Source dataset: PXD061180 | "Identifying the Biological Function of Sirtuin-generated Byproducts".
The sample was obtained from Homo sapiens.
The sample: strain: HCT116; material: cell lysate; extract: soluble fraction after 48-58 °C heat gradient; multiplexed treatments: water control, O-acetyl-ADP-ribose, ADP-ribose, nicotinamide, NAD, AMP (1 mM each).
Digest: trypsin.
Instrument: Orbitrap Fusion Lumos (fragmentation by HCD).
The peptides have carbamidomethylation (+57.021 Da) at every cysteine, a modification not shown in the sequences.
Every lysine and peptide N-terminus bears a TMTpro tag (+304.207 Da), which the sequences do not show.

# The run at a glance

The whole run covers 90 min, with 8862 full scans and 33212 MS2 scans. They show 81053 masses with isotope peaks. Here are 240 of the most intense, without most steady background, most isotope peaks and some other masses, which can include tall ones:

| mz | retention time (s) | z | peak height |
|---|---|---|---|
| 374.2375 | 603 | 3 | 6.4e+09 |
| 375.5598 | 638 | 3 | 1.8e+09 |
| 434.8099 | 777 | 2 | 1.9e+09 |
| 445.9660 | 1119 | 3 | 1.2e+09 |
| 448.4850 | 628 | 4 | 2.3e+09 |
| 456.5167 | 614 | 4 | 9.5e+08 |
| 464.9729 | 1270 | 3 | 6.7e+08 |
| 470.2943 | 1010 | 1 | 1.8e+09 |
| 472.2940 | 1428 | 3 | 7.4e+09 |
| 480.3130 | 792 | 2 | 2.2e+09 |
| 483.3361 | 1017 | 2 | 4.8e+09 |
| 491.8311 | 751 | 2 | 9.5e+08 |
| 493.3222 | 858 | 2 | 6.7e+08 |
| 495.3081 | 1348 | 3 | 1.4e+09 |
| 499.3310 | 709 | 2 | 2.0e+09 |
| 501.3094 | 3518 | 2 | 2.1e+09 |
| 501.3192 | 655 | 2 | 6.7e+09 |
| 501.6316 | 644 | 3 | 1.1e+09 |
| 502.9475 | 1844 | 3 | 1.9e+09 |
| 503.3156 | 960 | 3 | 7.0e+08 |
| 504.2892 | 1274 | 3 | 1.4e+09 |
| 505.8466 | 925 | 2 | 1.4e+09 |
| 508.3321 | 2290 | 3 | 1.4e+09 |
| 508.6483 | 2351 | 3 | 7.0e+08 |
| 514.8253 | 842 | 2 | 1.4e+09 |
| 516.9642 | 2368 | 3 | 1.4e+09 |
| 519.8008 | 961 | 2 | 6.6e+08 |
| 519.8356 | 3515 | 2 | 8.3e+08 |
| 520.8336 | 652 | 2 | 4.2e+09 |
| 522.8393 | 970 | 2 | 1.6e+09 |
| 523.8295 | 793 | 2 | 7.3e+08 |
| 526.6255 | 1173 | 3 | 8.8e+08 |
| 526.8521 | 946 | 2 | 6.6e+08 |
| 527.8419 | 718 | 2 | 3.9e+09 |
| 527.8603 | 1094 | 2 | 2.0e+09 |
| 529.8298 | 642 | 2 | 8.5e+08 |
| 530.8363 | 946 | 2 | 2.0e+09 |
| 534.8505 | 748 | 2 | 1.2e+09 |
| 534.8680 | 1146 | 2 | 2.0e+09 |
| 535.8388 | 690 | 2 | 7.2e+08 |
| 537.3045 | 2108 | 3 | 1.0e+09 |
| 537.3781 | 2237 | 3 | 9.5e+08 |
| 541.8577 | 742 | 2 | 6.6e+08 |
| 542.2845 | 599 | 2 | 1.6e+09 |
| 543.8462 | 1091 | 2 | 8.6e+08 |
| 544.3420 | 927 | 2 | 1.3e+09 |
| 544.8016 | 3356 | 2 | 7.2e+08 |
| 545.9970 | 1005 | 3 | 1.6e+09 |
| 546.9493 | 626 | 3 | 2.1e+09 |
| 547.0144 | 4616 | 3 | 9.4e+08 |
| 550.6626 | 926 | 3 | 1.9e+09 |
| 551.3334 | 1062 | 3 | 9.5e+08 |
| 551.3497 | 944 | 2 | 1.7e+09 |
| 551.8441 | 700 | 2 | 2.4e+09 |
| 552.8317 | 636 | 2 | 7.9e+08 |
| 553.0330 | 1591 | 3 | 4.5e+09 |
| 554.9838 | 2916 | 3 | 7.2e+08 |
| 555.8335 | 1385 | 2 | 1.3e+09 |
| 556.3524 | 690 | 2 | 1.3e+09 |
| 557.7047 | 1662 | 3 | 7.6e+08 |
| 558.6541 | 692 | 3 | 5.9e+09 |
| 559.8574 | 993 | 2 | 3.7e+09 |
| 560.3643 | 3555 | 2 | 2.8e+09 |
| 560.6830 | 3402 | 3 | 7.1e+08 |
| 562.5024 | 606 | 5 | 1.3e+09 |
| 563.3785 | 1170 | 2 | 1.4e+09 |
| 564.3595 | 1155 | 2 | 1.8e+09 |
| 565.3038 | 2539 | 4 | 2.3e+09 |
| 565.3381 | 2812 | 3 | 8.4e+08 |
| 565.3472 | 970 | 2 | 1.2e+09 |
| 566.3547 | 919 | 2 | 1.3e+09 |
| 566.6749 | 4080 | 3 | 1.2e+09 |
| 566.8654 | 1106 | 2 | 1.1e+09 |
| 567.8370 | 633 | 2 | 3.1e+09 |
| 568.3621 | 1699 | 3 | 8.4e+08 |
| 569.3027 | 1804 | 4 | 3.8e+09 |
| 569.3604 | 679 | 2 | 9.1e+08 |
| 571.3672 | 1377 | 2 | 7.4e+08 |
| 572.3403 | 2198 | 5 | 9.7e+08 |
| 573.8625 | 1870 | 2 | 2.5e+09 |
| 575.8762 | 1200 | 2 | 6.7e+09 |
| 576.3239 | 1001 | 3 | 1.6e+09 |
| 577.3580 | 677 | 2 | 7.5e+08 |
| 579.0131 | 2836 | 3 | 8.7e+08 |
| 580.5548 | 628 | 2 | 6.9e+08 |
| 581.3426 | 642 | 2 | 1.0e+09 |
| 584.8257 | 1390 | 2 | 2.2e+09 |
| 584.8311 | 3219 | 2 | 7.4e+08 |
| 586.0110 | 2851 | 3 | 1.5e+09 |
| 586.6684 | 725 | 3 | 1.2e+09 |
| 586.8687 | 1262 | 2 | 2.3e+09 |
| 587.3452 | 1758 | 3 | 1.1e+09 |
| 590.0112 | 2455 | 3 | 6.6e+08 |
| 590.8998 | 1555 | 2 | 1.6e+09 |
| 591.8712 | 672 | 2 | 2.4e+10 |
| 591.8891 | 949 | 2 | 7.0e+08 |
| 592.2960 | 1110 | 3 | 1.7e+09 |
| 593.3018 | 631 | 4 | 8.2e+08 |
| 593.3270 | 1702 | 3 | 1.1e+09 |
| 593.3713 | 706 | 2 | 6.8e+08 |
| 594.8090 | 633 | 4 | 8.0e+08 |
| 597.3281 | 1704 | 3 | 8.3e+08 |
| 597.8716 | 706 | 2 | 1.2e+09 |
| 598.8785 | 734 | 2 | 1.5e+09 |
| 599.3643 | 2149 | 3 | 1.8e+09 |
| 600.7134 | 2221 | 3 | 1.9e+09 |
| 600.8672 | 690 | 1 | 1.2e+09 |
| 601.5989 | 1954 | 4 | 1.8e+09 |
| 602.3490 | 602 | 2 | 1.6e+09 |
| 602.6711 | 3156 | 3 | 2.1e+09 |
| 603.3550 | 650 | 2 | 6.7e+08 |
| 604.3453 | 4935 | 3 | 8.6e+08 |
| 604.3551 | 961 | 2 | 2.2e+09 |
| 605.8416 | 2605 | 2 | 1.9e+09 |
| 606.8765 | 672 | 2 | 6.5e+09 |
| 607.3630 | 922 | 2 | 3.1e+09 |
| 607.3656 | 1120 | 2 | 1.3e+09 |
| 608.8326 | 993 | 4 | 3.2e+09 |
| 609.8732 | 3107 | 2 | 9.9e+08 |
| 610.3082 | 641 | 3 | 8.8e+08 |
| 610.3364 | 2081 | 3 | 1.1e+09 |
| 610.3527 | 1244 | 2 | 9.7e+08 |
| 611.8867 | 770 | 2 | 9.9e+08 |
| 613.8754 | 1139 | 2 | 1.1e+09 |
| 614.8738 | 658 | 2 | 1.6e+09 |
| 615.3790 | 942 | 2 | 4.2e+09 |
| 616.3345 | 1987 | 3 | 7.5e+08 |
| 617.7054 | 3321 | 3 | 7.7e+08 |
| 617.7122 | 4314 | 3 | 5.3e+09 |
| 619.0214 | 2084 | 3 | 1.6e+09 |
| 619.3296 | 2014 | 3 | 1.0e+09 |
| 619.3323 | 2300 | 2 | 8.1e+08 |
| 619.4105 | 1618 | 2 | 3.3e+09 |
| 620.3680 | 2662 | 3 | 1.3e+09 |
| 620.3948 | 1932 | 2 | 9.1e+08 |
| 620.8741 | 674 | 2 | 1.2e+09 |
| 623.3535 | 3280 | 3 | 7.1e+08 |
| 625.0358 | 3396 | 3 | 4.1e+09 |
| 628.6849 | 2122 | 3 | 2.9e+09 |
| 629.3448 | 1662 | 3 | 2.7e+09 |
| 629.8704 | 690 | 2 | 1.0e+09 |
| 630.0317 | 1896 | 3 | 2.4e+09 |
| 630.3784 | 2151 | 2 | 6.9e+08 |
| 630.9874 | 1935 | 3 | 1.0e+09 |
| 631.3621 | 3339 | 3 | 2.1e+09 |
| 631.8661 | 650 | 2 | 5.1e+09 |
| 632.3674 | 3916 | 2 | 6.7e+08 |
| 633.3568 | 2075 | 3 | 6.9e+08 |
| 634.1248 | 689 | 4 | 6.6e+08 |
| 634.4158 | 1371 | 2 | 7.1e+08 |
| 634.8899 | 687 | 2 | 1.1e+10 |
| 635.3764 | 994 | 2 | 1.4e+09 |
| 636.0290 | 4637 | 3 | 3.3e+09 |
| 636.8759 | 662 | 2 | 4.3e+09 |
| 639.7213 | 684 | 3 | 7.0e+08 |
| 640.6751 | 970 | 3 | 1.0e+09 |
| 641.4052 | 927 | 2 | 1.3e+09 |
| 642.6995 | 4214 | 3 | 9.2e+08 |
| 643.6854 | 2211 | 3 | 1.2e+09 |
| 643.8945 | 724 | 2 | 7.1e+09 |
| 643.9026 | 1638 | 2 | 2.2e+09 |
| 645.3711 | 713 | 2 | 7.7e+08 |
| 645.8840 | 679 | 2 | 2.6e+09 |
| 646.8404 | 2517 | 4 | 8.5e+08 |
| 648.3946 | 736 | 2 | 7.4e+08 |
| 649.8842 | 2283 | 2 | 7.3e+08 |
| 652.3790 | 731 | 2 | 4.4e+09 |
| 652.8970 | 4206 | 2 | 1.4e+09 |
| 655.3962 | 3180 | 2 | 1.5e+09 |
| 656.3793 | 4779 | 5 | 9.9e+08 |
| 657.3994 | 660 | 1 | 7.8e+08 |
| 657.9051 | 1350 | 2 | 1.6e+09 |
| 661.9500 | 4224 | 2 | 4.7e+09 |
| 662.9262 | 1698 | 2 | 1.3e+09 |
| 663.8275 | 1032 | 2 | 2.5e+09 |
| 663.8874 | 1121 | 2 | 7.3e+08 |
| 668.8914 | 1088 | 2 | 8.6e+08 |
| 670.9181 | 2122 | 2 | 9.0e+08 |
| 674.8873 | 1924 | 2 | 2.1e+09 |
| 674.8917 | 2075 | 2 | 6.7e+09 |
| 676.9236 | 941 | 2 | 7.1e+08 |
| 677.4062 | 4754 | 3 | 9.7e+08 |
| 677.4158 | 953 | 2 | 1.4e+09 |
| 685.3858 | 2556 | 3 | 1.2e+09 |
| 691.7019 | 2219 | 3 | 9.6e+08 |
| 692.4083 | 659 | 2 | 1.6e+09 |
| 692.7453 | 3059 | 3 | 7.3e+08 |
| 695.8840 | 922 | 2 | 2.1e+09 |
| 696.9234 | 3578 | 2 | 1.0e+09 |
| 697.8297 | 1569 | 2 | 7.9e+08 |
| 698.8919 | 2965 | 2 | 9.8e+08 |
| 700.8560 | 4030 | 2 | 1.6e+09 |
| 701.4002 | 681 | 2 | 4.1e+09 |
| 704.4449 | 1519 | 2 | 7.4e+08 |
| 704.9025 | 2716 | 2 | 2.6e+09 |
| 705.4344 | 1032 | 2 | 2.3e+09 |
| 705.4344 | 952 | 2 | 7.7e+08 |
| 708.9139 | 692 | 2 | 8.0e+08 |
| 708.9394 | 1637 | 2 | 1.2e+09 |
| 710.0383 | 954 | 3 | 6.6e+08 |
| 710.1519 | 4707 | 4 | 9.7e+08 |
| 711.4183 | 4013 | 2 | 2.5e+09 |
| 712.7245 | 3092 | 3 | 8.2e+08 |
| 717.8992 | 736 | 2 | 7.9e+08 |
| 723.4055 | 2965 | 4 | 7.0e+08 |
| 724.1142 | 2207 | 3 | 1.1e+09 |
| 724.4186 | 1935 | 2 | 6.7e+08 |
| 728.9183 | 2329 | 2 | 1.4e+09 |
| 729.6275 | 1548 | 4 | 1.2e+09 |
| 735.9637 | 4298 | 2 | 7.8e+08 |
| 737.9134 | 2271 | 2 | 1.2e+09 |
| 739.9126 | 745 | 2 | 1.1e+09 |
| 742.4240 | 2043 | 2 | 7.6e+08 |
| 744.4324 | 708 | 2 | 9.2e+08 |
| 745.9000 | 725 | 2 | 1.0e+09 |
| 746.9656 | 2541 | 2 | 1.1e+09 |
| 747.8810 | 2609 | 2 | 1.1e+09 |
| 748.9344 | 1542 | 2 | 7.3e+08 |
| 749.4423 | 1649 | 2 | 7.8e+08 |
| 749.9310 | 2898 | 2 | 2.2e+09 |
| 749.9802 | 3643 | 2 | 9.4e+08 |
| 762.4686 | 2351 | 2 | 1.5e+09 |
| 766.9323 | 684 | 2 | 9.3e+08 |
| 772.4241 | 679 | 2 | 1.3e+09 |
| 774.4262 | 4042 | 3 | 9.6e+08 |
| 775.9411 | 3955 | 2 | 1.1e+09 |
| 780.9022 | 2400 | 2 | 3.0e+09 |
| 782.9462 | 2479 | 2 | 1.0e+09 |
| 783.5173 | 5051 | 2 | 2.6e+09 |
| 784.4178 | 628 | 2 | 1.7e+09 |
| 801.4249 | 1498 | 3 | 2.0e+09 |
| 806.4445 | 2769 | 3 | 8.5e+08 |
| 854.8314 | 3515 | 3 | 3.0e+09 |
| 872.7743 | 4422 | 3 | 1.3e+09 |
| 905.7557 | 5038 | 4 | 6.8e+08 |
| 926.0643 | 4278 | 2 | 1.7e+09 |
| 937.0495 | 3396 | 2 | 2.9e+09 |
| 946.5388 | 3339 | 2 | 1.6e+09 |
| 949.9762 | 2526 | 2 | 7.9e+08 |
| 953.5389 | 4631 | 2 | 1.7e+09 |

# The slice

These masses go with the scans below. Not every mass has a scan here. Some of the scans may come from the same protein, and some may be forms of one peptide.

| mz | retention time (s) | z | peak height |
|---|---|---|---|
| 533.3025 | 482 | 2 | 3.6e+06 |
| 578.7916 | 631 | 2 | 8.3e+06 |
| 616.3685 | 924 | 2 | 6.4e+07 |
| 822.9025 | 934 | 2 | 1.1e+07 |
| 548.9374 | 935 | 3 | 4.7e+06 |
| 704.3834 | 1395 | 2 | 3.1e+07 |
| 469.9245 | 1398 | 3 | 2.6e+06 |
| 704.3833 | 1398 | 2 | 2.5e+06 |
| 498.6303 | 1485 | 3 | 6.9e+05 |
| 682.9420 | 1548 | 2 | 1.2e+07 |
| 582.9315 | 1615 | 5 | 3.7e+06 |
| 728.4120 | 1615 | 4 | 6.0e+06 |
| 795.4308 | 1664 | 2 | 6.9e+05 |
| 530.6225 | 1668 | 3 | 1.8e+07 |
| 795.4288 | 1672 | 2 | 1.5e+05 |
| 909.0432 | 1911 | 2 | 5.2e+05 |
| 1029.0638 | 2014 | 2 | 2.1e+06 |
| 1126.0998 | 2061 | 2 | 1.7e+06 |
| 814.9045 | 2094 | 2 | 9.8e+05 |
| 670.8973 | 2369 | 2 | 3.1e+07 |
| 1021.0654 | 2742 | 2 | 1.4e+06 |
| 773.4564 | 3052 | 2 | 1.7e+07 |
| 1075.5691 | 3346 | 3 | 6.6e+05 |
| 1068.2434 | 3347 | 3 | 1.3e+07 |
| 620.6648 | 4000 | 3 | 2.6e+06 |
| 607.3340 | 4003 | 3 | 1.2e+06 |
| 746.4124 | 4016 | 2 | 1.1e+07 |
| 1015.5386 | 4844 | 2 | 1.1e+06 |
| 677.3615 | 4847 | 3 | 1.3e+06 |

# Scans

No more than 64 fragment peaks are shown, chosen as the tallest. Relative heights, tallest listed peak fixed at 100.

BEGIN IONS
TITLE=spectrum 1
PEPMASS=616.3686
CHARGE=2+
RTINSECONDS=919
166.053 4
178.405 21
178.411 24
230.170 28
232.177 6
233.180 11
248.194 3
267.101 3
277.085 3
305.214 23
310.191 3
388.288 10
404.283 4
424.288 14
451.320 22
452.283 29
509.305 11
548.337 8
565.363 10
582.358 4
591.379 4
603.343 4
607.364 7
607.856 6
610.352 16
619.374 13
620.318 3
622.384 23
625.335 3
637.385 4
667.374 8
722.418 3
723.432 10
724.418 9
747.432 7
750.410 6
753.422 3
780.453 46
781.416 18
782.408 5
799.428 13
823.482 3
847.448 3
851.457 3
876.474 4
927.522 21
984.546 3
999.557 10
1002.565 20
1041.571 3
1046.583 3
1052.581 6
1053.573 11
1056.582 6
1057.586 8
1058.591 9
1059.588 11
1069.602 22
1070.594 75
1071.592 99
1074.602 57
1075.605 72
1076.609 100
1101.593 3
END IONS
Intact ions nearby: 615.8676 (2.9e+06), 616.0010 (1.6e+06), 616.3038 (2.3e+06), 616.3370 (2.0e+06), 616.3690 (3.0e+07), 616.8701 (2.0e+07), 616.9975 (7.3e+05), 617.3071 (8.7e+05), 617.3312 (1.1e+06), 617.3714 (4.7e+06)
ID: FASGGGK 80%
Protein: BOS complex subunit NCLN (NCLN, Q969V3), if the peptide is right
Fragment annotation: 451.32 -> y1, 565.36 -> y3, 622.38 -> y4, 780.45 -> y6, 452.28 -> b1, 610.35 -> b3, 667.37 -> b4, 781.42 -> b6, 548.34 -> y3-NH3, 424.29 -> a1, 582.36 -> a3, 753.42 -> a6, 607.36 -> p-H2O++, 607.86 -> p-NH3++, 305.21 -> whole tag

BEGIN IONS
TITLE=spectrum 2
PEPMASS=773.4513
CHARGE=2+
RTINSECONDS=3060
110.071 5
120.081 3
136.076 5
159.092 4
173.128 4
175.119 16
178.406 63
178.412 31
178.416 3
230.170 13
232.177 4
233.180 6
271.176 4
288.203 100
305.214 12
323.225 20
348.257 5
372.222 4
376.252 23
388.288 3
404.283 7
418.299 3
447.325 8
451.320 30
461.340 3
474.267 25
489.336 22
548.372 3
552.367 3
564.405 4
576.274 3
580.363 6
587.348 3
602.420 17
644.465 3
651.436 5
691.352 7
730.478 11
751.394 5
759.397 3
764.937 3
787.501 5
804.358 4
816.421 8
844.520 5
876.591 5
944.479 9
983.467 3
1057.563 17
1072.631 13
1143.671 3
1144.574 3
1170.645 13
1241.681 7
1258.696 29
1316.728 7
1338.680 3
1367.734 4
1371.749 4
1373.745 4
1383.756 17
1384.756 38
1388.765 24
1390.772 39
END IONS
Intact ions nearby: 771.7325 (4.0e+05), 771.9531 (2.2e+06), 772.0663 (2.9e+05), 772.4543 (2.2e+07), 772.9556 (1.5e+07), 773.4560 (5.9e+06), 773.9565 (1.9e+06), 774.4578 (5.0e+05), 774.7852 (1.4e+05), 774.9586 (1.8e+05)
ID: AIIQGGLDADLR 99%
Protein: Queuine tRNA-ribosyltransferase catalytic subunit 1 (QTRT1, Q9BXR0)
Fragment annotation: 175.12 -> y1, 288.20 -> y2, 474.27 -> y4, 759.40 -> y7, 816.42 -> y8, 944.48 -> y9, 1057.56 -> y10, 1170.65 -> y11, 376.25 -> b1, 489.34 -> b2, 602.42 -> b3, 730.48 -> b4, 787.50 -> b5, 844.52 -> b6, 1072.63 -> b8, 1143.67 -> b9, 1258.70 -> b10, 271.18 -> y2-NH3, 348.26 -> a1, 461.34 -> a2, 764.94 -> p-NH3++, 305.21 -> whole tag

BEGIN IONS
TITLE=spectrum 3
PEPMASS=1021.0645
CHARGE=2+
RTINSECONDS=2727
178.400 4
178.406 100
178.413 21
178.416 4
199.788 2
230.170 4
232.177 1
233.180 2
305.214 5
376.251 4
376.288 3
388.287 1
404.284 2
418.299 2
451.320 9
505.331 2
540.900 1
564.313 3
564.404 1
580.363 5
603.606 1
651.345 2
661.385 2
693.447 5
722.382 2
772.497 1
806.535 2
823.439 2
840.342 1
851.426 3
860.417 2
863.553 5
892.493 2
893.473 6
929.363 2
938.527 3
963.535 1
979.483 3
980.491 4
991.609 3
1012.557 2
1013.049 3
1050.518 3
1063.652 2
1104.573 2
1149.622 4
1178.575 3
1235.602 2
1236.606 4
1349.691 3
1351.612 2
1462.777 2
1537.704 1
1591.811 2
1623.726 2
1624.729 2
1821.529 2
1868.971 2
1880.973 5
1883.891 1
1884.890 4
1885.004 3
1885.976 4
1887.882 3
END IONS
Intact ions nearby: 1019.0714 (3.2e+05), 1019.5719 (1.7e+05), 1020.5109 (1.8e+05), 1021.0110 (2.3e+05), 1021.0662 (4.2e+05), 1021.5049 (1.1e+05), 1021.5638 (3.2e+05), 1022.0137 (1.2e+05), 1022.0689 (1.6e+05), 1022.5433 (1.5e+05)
ID: AGMSAEQAQGLLEK 99%
Protein: Glutathione S-transferase kappa 1 (GSTK1, Q9Y2Q3)
Fragment annotation: 451.32 -> y1, 580.36 -> y2, 693.45 -> y3, 806.54 -> y4, 863.55 -> y5, 991.61 -> y6, 376.25 -> b1, 564.31 -> b3, 651.35 -> b4, 722.38 -> b5, 851.43 -> b6, 979.48 -> b7, 1050.52 -> b8, 1178.58 -> b9, 1235.60 -> b10, 1012.56 -> p-NH3++, 305.21 -> whole tag, 980.49 -> b7 M+1

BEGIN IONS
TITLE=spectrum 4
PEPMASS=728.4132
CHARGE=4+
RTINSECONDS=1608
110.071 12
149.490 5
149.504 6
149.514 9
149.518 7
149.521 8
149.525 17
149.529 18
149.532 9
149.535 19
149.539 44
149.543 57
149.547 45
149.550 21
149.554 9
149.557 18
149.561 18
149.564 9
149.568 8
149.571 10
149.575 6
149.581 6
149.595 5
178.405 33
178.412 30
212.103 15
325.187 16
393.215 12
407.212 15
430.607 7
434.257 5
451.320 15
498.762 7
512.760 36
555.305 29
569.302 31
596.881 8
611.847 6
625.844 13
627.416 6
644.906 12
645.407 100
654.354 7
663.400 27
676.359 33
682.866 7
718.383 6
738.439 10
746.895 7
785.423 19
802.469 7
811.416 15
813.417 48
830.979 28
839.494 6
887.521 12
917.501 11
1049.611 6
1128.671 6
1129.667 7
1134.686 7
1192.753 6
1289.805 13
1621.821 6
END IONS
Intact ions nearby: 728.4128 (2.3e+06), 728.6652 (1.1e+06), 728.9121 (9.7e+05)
ID: ENQHPNLLGGAGEPPKPDK 99%
Protein: Proline-rich protein 15 (PRR15, Q8IV56)
Fragment annotation: 451.32 -> y1, 663.40 -> y3, 1192.75 -> y5, 596.88 -> y5++, 1289.81 -> y6, 645.41 -> y6++, 430.61 -> y6+++, 738.44 -> y8++, 802.47 -> y10++, 830.98 -> y11++, 887.52 -> y12++, 1049.61 -> y15++, 434.26 -> b1, 676.36 -> b3, 813.42 -> b4, 407.21 -> b4++, 512.76 -> b6++, 569.30 -> b7++, 625.84 -> b8++, 654.35 -> b9++, 682.87 -> b10++, 718.38 -> b11++, 746.90 -> b12++, 1621.82 -> b13, 811.42 -> b13++, 785.42 -> a4, 212.10 -> int. PN, 325.19 -> int. PNL, 627.42 -> int. PPK, 839.49 -> int. PPKPD, 110.07 -> immonium H

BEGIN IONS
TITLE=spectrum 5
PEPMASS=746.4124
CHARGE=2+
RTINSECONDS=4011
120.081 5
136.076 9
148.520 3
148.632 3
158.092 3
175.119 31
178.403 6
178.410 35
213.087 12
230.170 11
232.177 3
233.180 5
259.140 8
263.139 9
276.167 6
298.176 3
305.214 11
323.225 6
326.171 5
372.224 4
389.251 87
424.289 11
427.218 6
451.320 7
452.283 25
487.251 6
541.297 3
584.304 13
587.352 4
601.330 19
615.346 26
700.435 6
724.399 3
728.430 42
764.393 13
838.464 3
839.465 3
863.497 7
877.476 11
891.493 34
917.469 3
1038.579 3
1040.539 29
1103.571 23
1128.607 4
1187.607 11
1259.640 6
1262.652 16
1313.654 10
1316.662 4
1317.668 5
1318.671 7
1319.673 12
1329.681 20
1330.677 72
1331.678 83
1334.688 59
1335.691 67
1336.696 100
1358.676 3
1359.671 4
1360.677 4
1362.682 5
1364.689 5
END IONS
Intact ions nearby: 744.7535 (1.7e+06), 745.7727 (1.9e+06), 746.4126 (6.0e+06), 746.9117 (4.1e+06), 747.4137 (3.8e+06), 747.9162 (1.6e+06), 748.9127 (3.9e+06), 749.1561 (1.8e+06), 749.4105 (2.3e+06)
ID: FYLYPDITR 99%
Protein: Sodium- and chloride-dependent taurine transporter (SLC6A6, P31641)
Fragment annotation: 175.12 -> y1, 276.17 -> y2, 389.25 -> y3, 601.33 -> y5, 764.39 -> y6, 877.48 -> y7, 1040.54 -> y8, 452.28 -> b1, 615.35 -> b2, 728.43 -> b3, 891.49 -> b4, 1103.57 -> b6, 158.09 -> y1-NH3, 259.14 -> y2-NH3, 372.22 -> y3-NH3, 487.25 -> y4-NH3, 584.30 -> y5-NH3, 424.29 -> a1, 587.35 -> a2, 700.44 -> a3, 863.50 -> a4, 326.17 -> int. PDI, 427.22 -> int. PDIT, 120.08 -> immonium F, 136.08 -> immonium Y, 305.21 -> whole tag

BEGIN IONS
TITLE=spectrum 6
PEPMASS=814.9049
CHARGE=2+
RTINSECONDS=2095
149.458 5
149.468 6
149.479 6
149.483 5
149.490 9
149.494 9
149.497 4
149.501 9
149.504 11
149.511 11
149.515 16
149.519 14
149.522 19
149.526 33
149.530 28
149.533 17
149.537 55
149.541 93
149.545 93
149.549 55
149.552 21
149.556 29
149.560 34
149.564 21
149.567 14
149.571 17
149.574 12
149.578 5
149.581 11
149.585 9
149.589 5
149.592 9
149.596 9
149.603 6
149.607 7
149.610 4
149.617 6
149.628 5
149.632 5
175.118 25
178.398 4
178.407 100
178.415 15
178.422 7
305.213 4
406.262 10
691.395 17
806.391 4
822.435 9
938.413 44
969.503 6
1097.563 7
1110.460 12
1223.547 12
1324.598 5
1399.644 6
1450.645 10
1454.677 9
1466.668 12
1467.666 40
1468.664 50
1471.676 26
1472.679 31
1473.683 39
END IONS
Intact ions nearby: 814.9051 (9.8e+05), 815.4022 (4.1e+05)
ID: TIGDMFQNQDR 90%
Protein: Peptidyl-prolyl cis-trans isomerase FKBP10 (FKBP10, Q96AY3)
Fragment annotation: 175.12 -> y1, 938.41 -> y7, 1110.46 -> y9, 1223.55 -> y10, 406.26 -> b1, 691.40 -> b4, 822.44 -> b5, 969.50 -> b6, 1097.56 -> b7, 1454.68 -> b10, 806.39 -> p-NH3++, 305.21 -> whole tag

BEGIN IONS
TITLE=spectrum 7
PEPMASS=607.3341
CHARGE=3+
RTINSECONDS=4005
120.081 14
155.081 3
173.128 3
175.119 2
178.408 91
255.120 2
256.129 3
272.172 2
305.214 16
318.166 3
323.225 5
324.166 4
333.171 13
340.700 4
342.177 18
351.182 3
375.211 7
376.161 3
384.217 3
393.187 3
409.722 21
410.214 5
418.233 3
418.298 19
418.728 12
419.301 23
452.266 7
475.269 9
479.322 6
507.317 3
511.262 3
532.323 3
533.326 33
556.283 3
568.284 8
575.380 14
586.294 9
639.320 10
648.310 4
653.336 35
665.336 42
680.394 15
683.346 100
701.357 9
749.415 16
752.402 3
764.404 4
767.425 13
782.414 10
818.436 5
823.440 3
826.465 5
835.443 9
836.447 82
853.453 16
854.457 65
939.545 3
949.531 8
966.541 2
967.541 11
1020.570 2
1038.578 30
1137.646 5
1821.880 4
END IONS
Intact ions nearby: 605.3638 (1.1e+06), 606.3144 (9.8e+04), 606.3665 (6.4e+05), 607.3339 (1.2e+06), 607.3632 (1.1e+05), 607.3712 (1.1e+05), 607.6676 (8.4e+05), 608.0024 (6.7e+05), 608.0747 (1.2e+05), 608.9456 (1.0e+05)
ID: IDFSSIAVPGTSS[-18.0106]PR 80%; else IDFSSIAVPGTS[-18.0106]SPR 5%
The fragments leave the site open.
Protein: Protein DDI1 homolog 2 (DDI2, Q5TDH0)
Fragment annotation for the leading candidate: 175.12 -> y1, 272.17 -> y2, 586.29 -> y6, 683.35 -> y7, 342.18 -> y7++, 782.41 -> y8, 853.45 -> y9, 966.54 -> y10, 418.30 -> b1, 533.33 -> b2, 680.39 -> b3, 767.43 -> b4, 854.46 -> b5, 967.54 -> b6, 1038.58 -> b7, 1137.65 -> b8, 324.17 -> y3-NH3, 410.21 -> y4-H2O, 511.26 -> y5-H2O, 568.28 -> y6-H2O, 665.34 -> y7-H2O, 333.17 -> y7-H2O++, 764.40 -> y8-H2O, 835.44 -> y9-H2O, 749.42 -> b4-H2O, 836.45 -> b5-H2O, 949.53 -> b6-H2O, 1020.57 -> b7-H2O, 826.47 -> a5, 939.55 -> a6, 155.08 -> int. PG, 256.13 -> int. PGT, 120.08 -> immonium F, 305.21 -> whole tag

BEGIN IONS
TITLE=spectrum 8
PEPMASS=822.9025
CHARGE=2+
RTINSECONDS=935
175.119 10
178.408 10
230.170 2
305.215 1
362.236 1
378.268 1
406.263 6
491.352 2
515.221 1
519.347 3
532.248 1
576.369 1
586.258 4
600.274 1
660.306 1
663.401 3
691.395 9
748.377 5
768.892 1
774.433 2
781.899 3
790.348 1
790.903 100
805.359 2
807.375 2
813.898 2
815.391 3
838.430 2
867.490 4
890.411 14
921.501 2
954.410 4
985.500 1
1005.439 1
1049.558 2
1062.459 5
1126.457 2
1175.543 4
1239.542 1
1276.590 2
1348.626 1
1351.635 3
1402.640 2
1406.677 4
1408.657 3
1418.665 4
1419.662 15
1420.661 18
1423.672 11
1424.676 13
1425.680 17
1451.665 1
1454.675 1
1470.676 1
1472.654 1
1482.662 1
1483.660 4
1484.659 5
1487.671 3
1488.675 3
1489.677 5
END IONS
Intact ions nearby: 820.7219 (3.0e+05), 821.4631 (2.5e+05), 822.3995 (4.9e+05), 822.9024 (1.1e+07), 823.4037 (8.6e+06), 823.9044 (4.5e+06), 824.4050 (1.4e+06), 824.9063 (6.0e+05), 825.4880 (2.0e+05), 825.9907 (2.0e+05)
Compared with scan 6, the neutral mass is about 16.00 Da heavier. The peaks in common include that scan's b1, b4 and y1. Shifted by that mass: scan 6's b5 to 838.43, b6 to 985.50, b10 to 1470.68, y7 to 954.41, y9 to 1126.46.
ID: TIGDM[+15.9949]FQNQDR 99%
Protein: Peptidyl-prolyl cis-trans isomerase FKBP10 (FKBP10, Q96AY3)
Fragment annotation: 175.12 -> y1, 532.25 -> y4, 660.31 -> y5, 807.38 -> y6, 954.41 -> y7, 1126.46 -> y9, 1239.54 -> y10, 406.26 -> b1, 519.35 -> b2, 576.37 -> b3, 691.40 -> b4, 838.43 -> b5, 985.50 -> b6, 1470.68 -> b10, 515.22 -> y4-NH3, 790.35 -> y6-NH3, 890.41 -> y7-CH4SO, 1005.44 -> y8-CH4SO, 1062.46 -> y9-CH4SO, 1175.54 -> y10-CH4SO, 774.43 -> b5-CH4SO, 921.50 -> b6-CH4SO, 1049.56 -> b7-CH4SO, 378.27 -> a1, 491.35 -> a2, 663.40 -> a4, 790.90 -> p-CH4SO++, 813.90 -> p-H2O++, 305.22 -> whole tag

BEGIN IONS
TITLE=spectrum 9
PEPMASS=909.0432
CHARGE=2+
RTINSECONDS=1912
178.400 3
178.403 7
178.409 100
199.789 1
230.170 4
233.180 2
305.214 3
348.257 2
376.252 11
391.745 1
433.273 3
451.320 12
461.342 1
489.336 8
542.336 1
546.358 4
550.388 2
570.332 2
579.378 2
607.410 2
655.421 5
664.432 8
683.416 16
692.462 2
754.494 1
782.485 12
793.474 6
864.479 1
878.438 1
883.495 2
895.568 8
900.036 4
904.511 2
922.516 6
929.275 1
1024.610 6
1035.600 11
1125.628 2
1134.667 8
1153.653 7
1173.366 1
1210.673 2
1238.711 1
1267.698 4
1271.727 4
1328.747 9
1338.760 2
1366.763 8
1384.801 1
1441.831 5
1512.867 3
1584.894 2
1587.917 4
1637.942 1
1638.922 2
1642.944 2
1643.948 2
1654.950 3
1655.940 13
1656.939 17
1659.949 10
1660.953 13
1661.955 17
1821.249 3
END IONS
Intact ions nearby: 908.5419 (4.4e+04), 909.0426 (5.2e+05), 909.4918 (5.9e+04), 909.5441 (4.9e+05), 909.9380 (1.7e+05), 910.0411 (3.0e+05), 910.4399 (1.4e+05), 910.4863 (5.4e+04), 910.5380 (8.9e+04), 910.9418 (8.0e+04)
ID: AIGHVIEEGGVK 99%
Protein: Neuronal-specific septin-3 (SEPTIN3, Q9UH03)
Fragment annotation: 451.32 -> y1, 550.39 -> y2, 607.41 -> y3, 664.43 -> y4, 793.47 -> y5, 922.52 -> y6, 1035.60 -> y7, 1134.67 -> y8, 1271.73 -> y9, 1328.75 -> y10, 1441.83 -> y11, 376.25 -> b1, 489.34 -> b2, 546.36 -> b3, 683.42 -> b4, 782.49 -> b5, 895.57 -> b6, 1024.61 -> b7, 1153.65 -> b8, 1210.67 -> b9, 1267.70 -> b10, 1366.76 -> b11, 904.51 -> y6-H2O, 348.26 -> a1, 461.34 -> a2, 655.42 -> a4, 754.49 -> a5, 900.04 -> p-H2O++, 305.21 -> whole tag

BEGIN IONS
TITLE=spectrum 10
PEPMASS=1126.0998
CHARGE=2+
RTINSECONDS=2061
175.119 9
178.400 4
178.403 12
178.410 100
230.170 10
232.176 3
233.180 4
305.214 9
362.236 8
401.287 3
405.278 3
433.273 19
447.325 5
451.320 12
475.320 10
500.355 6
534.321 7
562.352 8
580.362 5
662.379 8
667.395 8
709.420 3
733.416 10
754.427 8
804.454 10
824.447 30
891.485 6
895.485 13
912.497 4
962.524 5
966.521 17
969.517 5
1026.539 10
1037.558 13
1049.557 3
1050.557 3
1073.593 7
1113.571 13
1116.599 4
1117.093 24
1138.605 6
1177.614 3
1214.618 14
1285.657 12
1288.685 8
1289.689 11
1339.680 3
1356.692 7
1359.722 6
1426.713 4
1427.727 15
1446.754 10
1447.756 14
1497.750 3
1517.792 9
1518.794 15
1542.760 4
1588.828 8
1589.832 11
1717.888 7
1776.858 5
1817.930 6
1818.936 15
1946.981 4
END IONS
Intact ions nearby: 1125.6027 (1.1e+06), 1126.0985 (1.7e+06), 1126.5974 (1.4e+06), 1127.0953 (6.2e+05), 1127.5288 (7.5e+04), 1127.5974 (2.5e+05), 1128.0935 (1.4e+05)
ID: QTQAASASQGSASAAEVLLR as its M+1 isotope 90%
Protein: BOS complex subunit NCLN (NCLN, Q969V3)
Fragment annotation: 175.12 -> y1, 401.29 -> y3, 500.36 -> y4, 1073.59 -> y11, 1288.69 -> y13, 1359.72 -> y14, 1446.75 -> y15, 1517.79 -> y16, 1588.83 -> y17, 1817.93 -> y19, 433.27 -> b1, 534.32 -> b2, 662.38 -> b3, 733.42 -> b4, 804.45 -> b5, 891.49 -> b6, 962.52 -> b7, 1049.56 -> b8, 1177.61 -> b9, 405.28 -> a1, 1116.60 -> p-H2O++, 1117.09 -> p-NH3++, 305.21 -> whole tag, 1050.56 -> b8 M+1, 1289.69 -> y13 M+1, 1447.76 -> y15 M+1, 1518.79 -> y16 M+1, 1589.83 -> y17 M+1, 1818.94 -> y19 M+1

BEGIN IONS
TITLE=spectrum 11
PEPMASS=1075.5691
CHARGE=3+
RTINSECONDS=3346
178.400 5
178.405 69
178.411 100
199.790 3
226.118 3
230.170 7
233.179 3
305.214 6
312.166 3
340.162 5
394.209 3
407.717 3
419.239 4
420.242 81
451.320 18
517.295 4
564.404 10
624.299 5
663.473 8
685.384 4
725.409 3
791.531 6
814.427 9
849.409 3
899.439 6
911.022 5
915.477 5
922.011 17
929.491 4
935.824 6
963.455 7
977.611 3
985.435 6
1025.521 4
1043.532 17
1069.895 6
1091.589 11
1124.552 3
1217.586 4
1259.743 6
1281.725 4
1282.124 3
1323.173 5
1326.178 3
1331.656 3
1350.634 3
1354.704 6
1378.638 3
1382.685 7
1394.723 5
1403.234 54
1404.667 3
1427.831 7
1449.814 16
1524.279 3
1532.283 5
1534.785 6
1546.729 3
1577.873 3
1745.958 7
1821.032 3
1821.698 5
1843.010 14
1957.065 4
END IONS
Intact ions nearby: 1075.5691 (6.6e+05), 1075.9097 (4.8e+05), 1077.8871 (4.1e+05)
ID: no peptide assigned

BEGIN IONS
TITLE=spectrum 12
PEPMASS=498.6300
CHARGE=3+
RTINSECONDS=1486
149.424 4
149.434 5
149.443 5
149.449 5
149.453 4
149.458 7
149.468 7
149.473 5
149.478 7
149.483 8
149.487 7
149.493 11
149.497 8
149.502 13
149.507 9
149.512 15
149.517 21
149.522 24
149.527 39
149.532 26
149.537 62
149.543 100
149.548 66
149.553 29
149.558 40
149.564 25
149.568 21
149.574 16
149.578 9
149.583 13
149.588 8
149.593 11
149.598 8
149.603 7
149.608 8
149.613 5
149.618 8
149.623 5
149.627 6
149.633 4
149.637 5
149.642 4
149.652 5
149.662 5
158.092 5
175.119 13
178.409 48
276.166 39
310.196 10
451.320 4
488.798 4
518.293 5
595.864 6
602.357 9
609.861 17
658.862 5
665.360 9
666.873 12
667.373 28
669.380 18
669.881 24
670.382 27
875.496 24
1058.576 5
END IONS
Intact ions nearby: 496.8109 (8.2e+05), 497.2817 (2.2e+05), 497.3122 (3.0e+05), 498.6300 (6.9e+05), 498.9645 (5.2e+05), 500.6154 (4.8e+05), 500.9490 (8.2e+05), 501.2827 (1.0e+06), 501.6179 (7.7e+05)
ID: GTRPLFLETR 90%
Protein: Isoform 2 of Cleavage and polyadenylation specificity factor subunit 6 (CPSF6, Q16630-2)
Fragment annotation: 175.12 -> y1, 276.17 -> y2, 518.29 -> y4, 665.36 -> y5, 875.50 -> y7, 310.20 -> b3++, 488.80 -> b6++, 609.86 -> b8++, 158.09 -> y1-NH3, 602.36 -> b3-NH3

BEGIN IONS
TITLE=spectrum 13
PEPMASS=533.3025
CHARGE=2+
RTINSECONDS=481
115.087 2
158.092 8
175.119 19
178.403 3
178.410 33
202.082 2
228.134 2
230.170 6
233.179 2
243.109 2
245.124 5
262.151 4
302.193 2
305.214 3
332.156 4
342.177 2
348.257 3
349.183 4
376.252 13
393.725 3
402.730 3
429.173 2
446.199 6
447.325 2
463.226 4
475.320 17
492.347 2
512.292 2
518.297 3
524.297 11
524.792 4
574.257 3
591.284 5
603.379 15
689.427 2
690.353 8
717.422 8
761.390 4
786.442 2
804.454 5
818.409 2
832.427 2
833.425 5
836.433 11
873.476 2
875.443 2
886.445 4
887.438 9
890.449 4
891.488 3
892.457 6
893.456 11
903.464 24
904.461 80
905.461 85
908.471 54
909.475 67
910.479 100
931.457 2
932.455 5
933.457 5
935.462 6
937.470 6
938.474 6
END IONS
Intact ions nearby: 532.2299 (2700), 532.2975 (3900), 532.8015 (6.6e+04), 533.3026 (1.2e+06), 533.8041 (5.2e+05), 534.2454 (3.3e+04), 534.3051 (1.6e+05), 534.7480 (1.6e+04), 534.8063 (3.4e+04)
ID: AVQNSSR 99%
Protein: Protein LYRIC (MTDH, Q86UE4)
Fragment annotation: 175.12 -> y1, 262.15 -> y2, 349.18 -> y3, 463.23 -> y4, 591.28 -> y5, 690.35 -> y6, 376.25 -> b1, 475.32 -> b2, 603.38 -> b3, 717.42 -> b4, 804.45 -> b5, 891.49 -> b6, 158.09 -> y1-NH3, 245.12 -> y2-NH3, 332.16 -> y3-NH3, 446.20 -> y4-NH3, 574.26 -> y5-NH3, 786.44 -> b5-H2O, 873.48 -> b6-H2O, 348.26 -> a1, 447.33 -> a2, 689.43 -> a4, 524.30 -> p-H2O++, 524.79 -> p-NH3++, 342.18 -> int. VQN, 305.21 -> whole tag

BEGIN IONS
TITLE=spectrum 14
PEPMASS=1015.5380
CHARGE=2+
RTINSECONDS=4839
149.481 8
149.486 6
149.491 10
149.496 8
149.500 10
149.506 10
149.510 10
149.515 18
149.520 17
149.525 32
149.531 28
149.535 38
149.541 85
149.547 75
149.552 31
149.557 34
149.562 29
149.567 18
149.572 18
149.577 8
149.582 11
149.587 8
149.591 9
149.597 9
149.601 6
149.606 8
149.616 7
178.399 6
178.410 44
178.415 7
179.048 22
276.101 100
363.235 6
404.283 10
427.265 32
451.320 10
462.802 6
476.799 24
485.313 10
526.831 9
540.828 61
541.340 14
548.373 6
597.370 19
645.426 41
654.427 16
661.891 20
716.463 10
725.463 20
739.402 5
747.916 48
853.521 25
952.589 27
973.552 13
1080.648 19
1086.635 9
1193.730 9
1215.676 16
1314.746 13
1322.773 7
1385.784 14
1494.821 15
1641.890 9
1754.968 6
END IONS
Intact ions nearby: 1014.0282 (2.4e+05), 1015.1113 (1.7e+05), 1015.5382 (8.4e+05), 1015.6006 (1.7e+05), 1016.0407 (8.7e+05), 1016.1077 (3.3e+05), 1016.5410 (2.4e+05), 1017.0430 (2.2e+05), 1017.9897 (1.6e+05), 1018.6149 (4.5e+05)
ID: VHLAQVQIEGDFLPC 99%
Protein: Protein DDI1 homolog 2 (DDI2, Q5TDH0)
Fragment annotation: 179.05 -> y1, 276.10 -> y2, 404.28 -> b1, 541.34 -> b2, 654.43 -> b3, 725.46 -> b4, 853.52 -> b5, 952.59 -> b6, 1080.65 -> b7, 540.83 -> b7++, 1193.73 -> b8, 597.37 -> b8++, 1322.77 -> b9, 661.89 -> b9++, 1494.82 -> b11, 747.92 -> b11++, 1641.89 -> b12, 1754.97 -> b13, 739.40 -> b11-NH3++

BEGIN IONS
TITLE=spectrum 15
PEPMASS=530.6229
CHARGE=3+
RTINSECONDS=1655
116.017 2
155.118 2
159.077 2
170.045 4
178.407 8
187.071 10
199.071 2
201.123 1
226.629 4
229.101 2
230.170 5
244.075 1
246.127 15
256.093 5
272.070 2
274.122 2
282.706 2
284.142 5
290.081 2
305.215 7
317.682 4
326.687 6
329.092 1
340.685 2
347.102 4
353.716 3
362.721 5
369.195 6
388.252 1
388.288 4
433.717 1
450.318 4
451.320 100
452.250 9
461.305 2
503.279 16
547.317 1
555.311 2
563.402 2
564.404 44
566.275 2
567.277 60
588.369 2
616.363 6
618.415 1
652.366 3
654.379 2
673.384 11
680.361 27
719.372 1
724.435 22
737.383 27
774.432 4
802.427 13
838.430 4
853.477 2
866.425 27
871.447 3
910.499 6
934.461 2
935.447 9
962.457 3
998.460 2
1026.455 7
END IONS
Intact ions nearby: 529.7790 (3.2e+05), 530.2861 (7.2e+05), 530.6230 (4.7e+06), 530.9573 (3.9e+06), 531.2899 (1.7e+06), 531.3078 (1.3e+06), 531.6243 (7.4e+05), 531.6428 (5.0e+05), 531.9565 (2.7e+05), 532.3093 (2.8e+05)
ID: M[+15.9949]DLGECLK 99%
Protein: Putative RNA-binding protein Luc7-like 2 (LUC7L2, Q9Y383)
Fragment annotation: 451.32 -> y1, 564.40 -> y2, 282.71 -> y2++, 724.44 -> y3, 362.72 -> y3++, 853.48 -> y4, 910.50 -> y5, 452.25 -> b1, 567.28 -> b2, 680.36 -> b3, 737.38 -> b4, 866.43 -> b5, 1026.46 -> b6, 503.28 -> b2-CH4SO, 616.36 -> b3-CH4SO, 673.38 -> b4-CH4SO, 719.37 -> b4-H2O, 802.43 -> b5-CH4SO, 962.46 -> b6-CH4SO, 652.37 -> a3, 838.43 -> a5, 998.46 -> a6, 159.08 -> int. GE-CO, 187.07 -> int. GE, 246.13 -> int. CL-CO, 272.07 -> int. EC-H2O, 274.12 -> int. CL, 290.08 -> int. EC, 329.09 -> int. GEC-H2O, 347.10 -> int. GEC, 305.22 -> whole tag

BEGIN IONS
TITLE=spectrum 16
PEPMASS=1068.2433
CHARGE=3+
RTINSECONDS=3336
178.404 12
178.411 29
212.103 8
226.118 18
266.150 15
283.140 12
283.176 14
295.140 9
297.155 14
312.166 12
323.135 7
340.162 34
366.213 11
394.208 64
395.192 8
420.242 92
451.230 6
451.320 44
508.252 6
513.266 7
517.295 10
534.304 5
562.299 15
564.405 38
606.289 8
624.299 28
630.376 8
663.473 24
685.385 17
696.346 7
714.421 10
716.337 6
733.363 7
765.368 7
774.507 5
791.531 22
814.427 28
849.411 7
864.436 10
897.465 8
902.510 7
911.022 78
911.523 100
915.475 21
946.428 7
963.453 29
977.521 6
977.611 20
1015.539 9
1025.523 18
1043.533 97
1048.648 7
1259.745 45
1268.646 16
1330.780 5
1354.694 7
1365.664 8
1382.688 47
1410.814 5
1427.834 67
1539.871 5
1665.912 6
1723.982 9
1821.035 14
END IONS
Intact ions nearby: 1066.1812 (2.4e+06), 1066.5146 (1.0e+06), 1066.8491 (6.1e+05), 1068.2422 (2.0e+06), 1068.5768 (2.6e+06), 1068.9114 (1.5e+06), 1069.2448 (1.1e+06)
ID: DPPAETQPQNPPAQPAPNAWQVIK 99%
Protein: Putative lipid scramblase CLPTM1 (CLPTM1, O96005)
Fragment annotation: 451.32 -> y1, 564.41 -> y2, 663.47 -> y3, 791.53 -> y4, 977.61 -> y5, 1048.65 -> y6, 1259.75 -> y8, 630.38 -> y8++, 1330.78 -> y9, 1427.83 -> y10, 714.42 -> y10++, 1723.98 -> y13, 1821.04 -> y14, 911.02 -> y14++, 420.24 -> b1, 517.30 -> b2, 685.39 -> b4, 814.43 -> b5, 915.48 -> b6, 1043.53 -> b7, 1268.65 -> b9, 1382.69 -> b10, 774.51 -> y4-NH3, 1410.81 -> y10-NH3, 902.51 -> y14-NH3++, 897.47 -> b6-H2O, 1025.52 -> b7-H2O, 1365.66 -> b10-NH3, 1015.54 -> a7, 1354.69 -> a10, 212.10 -> int. NP, 226.12 -> int. QP, 266.15 -> int. PPA, 283.14 -> int. APN, 297.16 -> int. PAQ, 340.16 -> int. PQN, 394.21 -> int. PPAQ, 395.19 -> int. PPAE, 451.23 -> int. PAPNA, 562.30 -> int. PPAQPA, 624.30 -> int. PPAETQ, 696.35 -> int. PNAWQV, 911.52 -> y14++ M+1

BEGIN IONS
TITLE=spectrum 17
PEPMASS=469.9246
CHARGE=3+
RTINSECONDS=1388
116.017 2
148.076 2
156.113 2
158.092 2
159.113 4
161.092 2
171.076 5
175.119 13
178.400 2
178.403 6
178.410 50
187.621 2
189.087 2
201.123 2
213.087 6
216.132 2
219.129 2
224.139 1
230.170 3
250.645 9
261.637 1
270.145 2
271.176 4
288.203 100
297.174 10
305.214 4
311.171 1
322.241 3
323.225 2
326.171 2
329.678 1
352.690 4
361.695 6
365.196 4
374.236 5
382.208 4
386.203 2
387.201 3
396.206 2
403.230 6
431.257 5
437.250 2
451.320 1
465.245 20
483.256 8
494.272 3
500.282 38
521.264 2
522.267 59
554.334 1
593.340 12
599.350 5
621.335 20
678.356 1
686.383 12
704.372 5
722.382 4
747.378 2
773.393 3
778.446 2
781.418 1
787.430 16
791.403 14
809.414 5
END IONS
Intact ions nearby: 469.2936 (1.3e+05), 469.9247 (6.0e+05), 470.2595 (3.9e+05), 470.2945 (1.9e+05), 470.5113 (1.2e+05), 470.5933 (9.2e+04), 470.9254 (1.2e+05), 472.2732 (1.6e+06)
ID: CGVTSVPDIR 99%
Protein: Integrin-linked kinase-associated serine/threonine phosphatase 2C (ILKAP, Q9H0C8)
Fragment annotation: 175.12 -> y1, 288.20 -> y2, 403.23 -> y3, 500.28 -> y4, 250.65 -> y4++, 599.35 -> y5, 686.38 -> y6, 787.43 -> y7, 465.25 -> b1, 522.27 -> b2, 621.34 -> b3, 722.38 -> b4, 809.41 -> b5, 158.09 -> y1-NH3, 271.18 -> y2-NH3, 386.20 -> y3-NH3, 483.26 -> y4-NH3, 704.37 -> b4-H2O, 791.40 -> b5-H2O, 437.25 -> a1, 494.27 -> a2, 593.34 -> a3, 781.42 -> a5, 161.09 -> int. TS-CO, 171.08 -> int. TS-H2O, 189.09 -> int. TS, 201.12 -> int. VT, 213.09 -> int. PD, 326.17 -> int. PDI, 305.21 -> whole tag

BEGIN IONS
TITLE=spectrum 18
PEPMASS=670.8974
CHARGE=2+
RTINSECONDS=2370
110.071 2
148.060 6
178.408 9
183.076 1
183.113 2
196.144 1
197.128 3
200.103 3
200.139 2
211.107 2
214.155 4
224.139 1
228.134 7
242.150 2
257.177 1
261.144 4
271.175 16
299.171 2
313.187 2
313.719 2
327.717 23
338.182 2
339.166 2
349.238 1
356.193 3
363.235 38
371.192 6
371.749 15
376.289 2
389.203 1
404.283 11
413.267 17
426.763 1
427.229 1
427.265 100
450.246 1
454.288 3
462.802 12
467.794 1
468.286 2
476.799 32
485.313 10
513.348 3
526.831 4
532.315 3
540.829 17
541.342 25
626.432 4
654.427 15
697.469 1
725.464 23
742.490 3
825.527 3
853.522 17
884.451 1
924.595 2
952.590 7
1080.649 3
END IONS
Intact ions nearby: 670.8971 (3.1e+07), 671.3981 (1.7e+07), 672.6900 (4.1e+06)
Against scan 14, the neutral mass is about 689.28 Da lighter. The peaks in common include scan 14's b1, b2, b3, b4, b5, b6, b7 and b7++.
ID: VHLAQVQIE 99%
Protein: Protein DDI1 homolog 2 (DDI2, Q5TDH0)
Fragment annotation: 148.06 -> y1, 261.14 -> y2, 389.20 -> y3, 404.28 -> b1, 541.34 -> b2, 654.43 -> b3, 725.46 -> b4, 363.24 -> b4++, 853.52 -> b5, 427.27 -> b5++, 952.59 -> b6, 476.80 -> b6++, 1080.65 -> b7, 540.83 -> b7++, 371.19 -> y3-H2O, 467.79 -> b6-H2O++, 468.29 -> b6-NH3++, 532.32 -> b7-NH3++, 376.29 -> a1, 513.35 -> a2, 626.43 -> a3, 697.47 -> a4, 825.53 -> a5, 924.60 -> a6, 200.10 -> int. AQ, 200.14 -> int. QV-CO, 214.16 -> int. QI-CO, 228.13 -> int. QV, 242.15 -> int. QI, 299.17 -> int. AQV, 313.19 -> int. LAQ, 356.19 -> int. QVQ, 427.23 -> int. AQVQ, 450.25 -> int. HLAQ, 110.07 -> immonium H

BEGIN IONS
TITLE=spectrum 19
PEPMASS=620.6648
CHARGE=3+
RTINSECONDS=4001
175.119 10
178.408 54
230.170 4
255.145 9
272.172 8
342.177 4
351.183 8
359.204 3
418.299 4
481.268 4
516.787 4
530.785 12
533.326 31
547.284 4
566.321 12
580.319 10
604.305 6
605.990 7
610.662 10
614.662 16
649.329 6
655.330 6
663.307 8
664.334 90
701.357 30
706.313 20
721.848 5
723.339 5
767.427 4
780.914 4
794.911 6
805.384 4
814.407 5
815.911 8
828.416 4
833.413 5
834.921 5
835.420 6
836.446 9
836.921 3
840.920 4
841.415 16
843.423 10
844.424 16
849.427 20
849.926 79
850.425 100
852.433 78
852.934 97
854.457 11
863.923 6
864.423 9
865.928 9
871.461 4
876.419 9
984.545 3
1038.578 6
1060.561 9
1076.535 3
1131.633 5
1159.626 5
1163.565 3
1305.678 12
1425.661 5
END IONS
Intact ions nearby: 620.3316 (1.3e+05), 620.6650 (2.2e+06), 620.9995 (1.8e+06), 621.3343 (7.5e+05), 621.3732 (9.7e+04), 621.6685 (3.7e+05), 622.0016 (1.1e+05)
ID: no peptide assigned

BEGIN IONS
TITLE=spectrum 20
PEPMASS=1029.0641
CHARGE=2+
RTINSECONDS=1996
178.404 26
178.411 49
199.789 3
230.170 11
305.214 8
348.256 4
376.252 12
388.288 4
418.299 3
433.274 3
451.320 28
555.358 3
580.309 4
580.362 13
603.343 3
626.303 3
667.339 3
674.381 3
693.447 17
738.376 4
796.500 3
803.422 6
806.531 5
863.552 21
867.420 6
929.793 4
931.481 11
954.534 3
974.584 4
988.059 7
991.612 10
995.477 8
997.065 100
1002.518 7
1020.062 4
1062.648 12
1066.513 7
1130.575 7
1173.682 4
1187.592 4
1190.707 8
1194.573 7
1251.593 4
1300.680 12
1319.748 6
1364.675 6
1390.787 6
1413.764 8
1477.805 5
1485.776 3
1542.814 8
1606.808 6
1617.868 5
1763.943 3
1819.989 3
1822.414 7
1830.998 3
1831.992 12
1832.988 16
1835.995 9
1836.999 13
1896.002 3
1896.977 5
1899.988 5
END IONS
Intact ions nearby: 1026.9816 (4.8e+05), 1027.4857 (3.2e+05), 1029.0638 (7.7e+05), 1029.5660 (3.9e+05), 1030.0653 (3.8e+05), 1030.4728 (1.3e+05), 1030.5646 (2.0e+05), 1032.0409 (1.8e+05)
Relative to scan 3, this peptide measures about 16.00 Da heavier. Recurring here: that scan's b1, y1, y2, y3, y4, y5 and y6. Shifted by that mass: scan 3's b3 to 580.31, b4 to 667.34, b5 to 738.38, b6 to 867.42, b7 to 995.48.
ID: AGM[+15.9949]SAEQAQGLLEK 99%
Protein: Glutathione S-transferase kappa 1 (GSTK1, Q9Y2Q3)
Fragment annotation: 451.32 -> y1, 580.36 -> y2, 693.45 -> y3, 806.53 -> y4, 863.55 -> y5, 991.61 -> y6, 1062.65 -> y7, 1190.71 -> y8, 1319.75 -> y9, 1390.79 -> y10, 1477.81 -> y11, 376.25 -> b1, 433.27 -> b2, 580.31 -> b3, 667.34 -> b4, 738.38 -> b5, 867.42 -> b6, 995.48 -> b7, 1066.51 -> b8, 1194.57 -> b9, 1251.59 -> b10, 1364.68 -> b11, 1606.81 -> b13, 974.58 -> y6-NH3, 1173.68 -> y8-NH3, 1617.87 -> y13-CH4SO, 603.34 -> b4-CH4SO, 674.38 -> b5-CH4SO, 803.42 -> b6-CH4SO, 931.48 -> b7-CH4SO, 1002.52 -> b8-CH4SO, 1130.58 -> b9-CH4SO, 1187.59 -> b10-CH4SO, 1300.68 -> b11-CH4SO, 1413.76 -> b12-CH4SO, 1542.81 -> b13-CH4SO, 348.26 -> a1, 997.07 -> p-CH4SO++, 1020.06 -> p-H2O++, 305.21 -> whole tag

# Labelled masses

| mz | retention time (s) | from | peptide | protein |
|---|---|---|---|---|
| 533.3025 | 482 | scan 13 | AVQNSSR | MTDH |
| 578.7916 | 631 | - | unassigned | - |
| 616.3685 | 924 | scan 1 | FASGGGK (uncertain) | NCLN, if the peptide is right |
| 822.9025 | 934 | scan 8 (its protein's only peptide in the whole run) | TIGDM[+15.9949]FQNQDR | FKBP10 (rests on one peptide) |
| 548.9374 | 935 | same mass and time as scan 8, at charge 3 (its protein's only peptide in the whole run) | TIGDM[+15.9949]FQNQDR | FKBP10 (rests on one peptide) |
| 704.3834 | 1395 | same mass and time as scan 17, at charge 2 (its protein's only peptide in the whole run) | CGVTSVPDIR | ILKAP (rests on one peptide) |
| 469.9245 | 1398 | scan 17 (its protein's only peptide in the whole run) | CGVTSVPDIR | ILKAP (rests on one peptide) |
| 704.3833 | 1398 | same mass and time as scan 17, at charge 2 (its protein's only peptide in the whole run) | CGVTSVPDIR | ILKAP (rests on one peptide) |
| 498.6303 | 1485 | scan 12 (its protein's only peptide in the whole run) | GTRPLFLETR | CPSF6 (rests on one peptide) |
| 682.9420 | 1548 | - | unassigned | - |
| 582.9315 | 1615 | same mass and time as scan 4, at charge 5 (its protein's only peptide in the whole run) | ENQHPNLLGGAGEPPKPDK | PRR15 (rests on one peptide) |
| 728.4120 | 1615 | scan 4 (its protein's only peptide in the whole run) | ENQHPNLLGGAGEPPKPDK | PRR15 (rests on one peptide) |
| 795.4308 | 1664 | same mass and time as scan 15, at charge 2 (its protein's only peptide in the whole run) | M[+15.9949]DLGECLK | LUC7L2 (rests on one peptide) |
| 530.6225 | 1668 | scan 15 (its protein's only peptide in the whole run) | M[+15.9949]DLGECLK | LUC7L2 (rests on one peptide) |
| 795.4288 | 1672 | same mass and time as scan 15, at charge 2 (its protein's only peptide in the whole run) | M[+15.9949]DLGECLK | LUC7L2 (rests on one peptide) |
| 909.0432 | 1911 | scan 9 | AIGHVIEEGGVK | SEPTIN3 |
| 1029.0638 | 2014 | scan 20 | AGM[+15.9949]SAEQAQGLLEK | GSTK1 |
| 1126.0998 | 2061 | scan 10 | QTQAASASQGSASAAEVLLR as its M+1 isotope | NCLN |
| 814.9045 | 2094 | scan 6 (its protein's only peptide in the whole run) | TIGDMFQNQDR | FKBP10 (rests on one peptide) |
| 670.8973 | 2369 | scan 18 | VHLAQVQIE | DDI2 |
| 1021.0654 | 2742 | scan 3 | AGMSAEQAQGLLEK | GSTK1 |
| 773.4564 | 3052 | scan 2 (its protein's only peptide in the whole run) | AIIQGGLDADLR | QTRT1 (rests on one peptide) |
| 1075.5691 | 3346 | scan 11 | unassigned | - |
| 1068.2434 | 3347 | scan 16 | DPPAETQPQNPPAQPAPNAWQVIK | CLPTM1 |
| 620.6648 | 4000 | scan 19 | unassigned | - |
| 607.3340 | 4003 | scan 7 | IDFSSIAVPGTSS[-18.0106]PR (site uncertain) | DDI2 |
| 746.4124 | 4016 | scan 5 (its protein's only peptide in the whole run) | FYLYPDITR | SLC6A6 (rests on one peptide) |
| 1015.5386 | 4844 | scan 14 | VHLAQVQIEGDFLPC | DDI2 |
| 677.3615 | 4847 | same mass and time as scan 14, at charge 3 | VHLAQVQIEGDFLPC | DDI2 |

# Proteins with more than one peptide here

- Scans 7, 14 and 18: 3 peptides of Protein DDI1 homolog 2 (DDI2, Q5TDH0). These scans cover residues 94-108 and 294-308 of its 399 residues.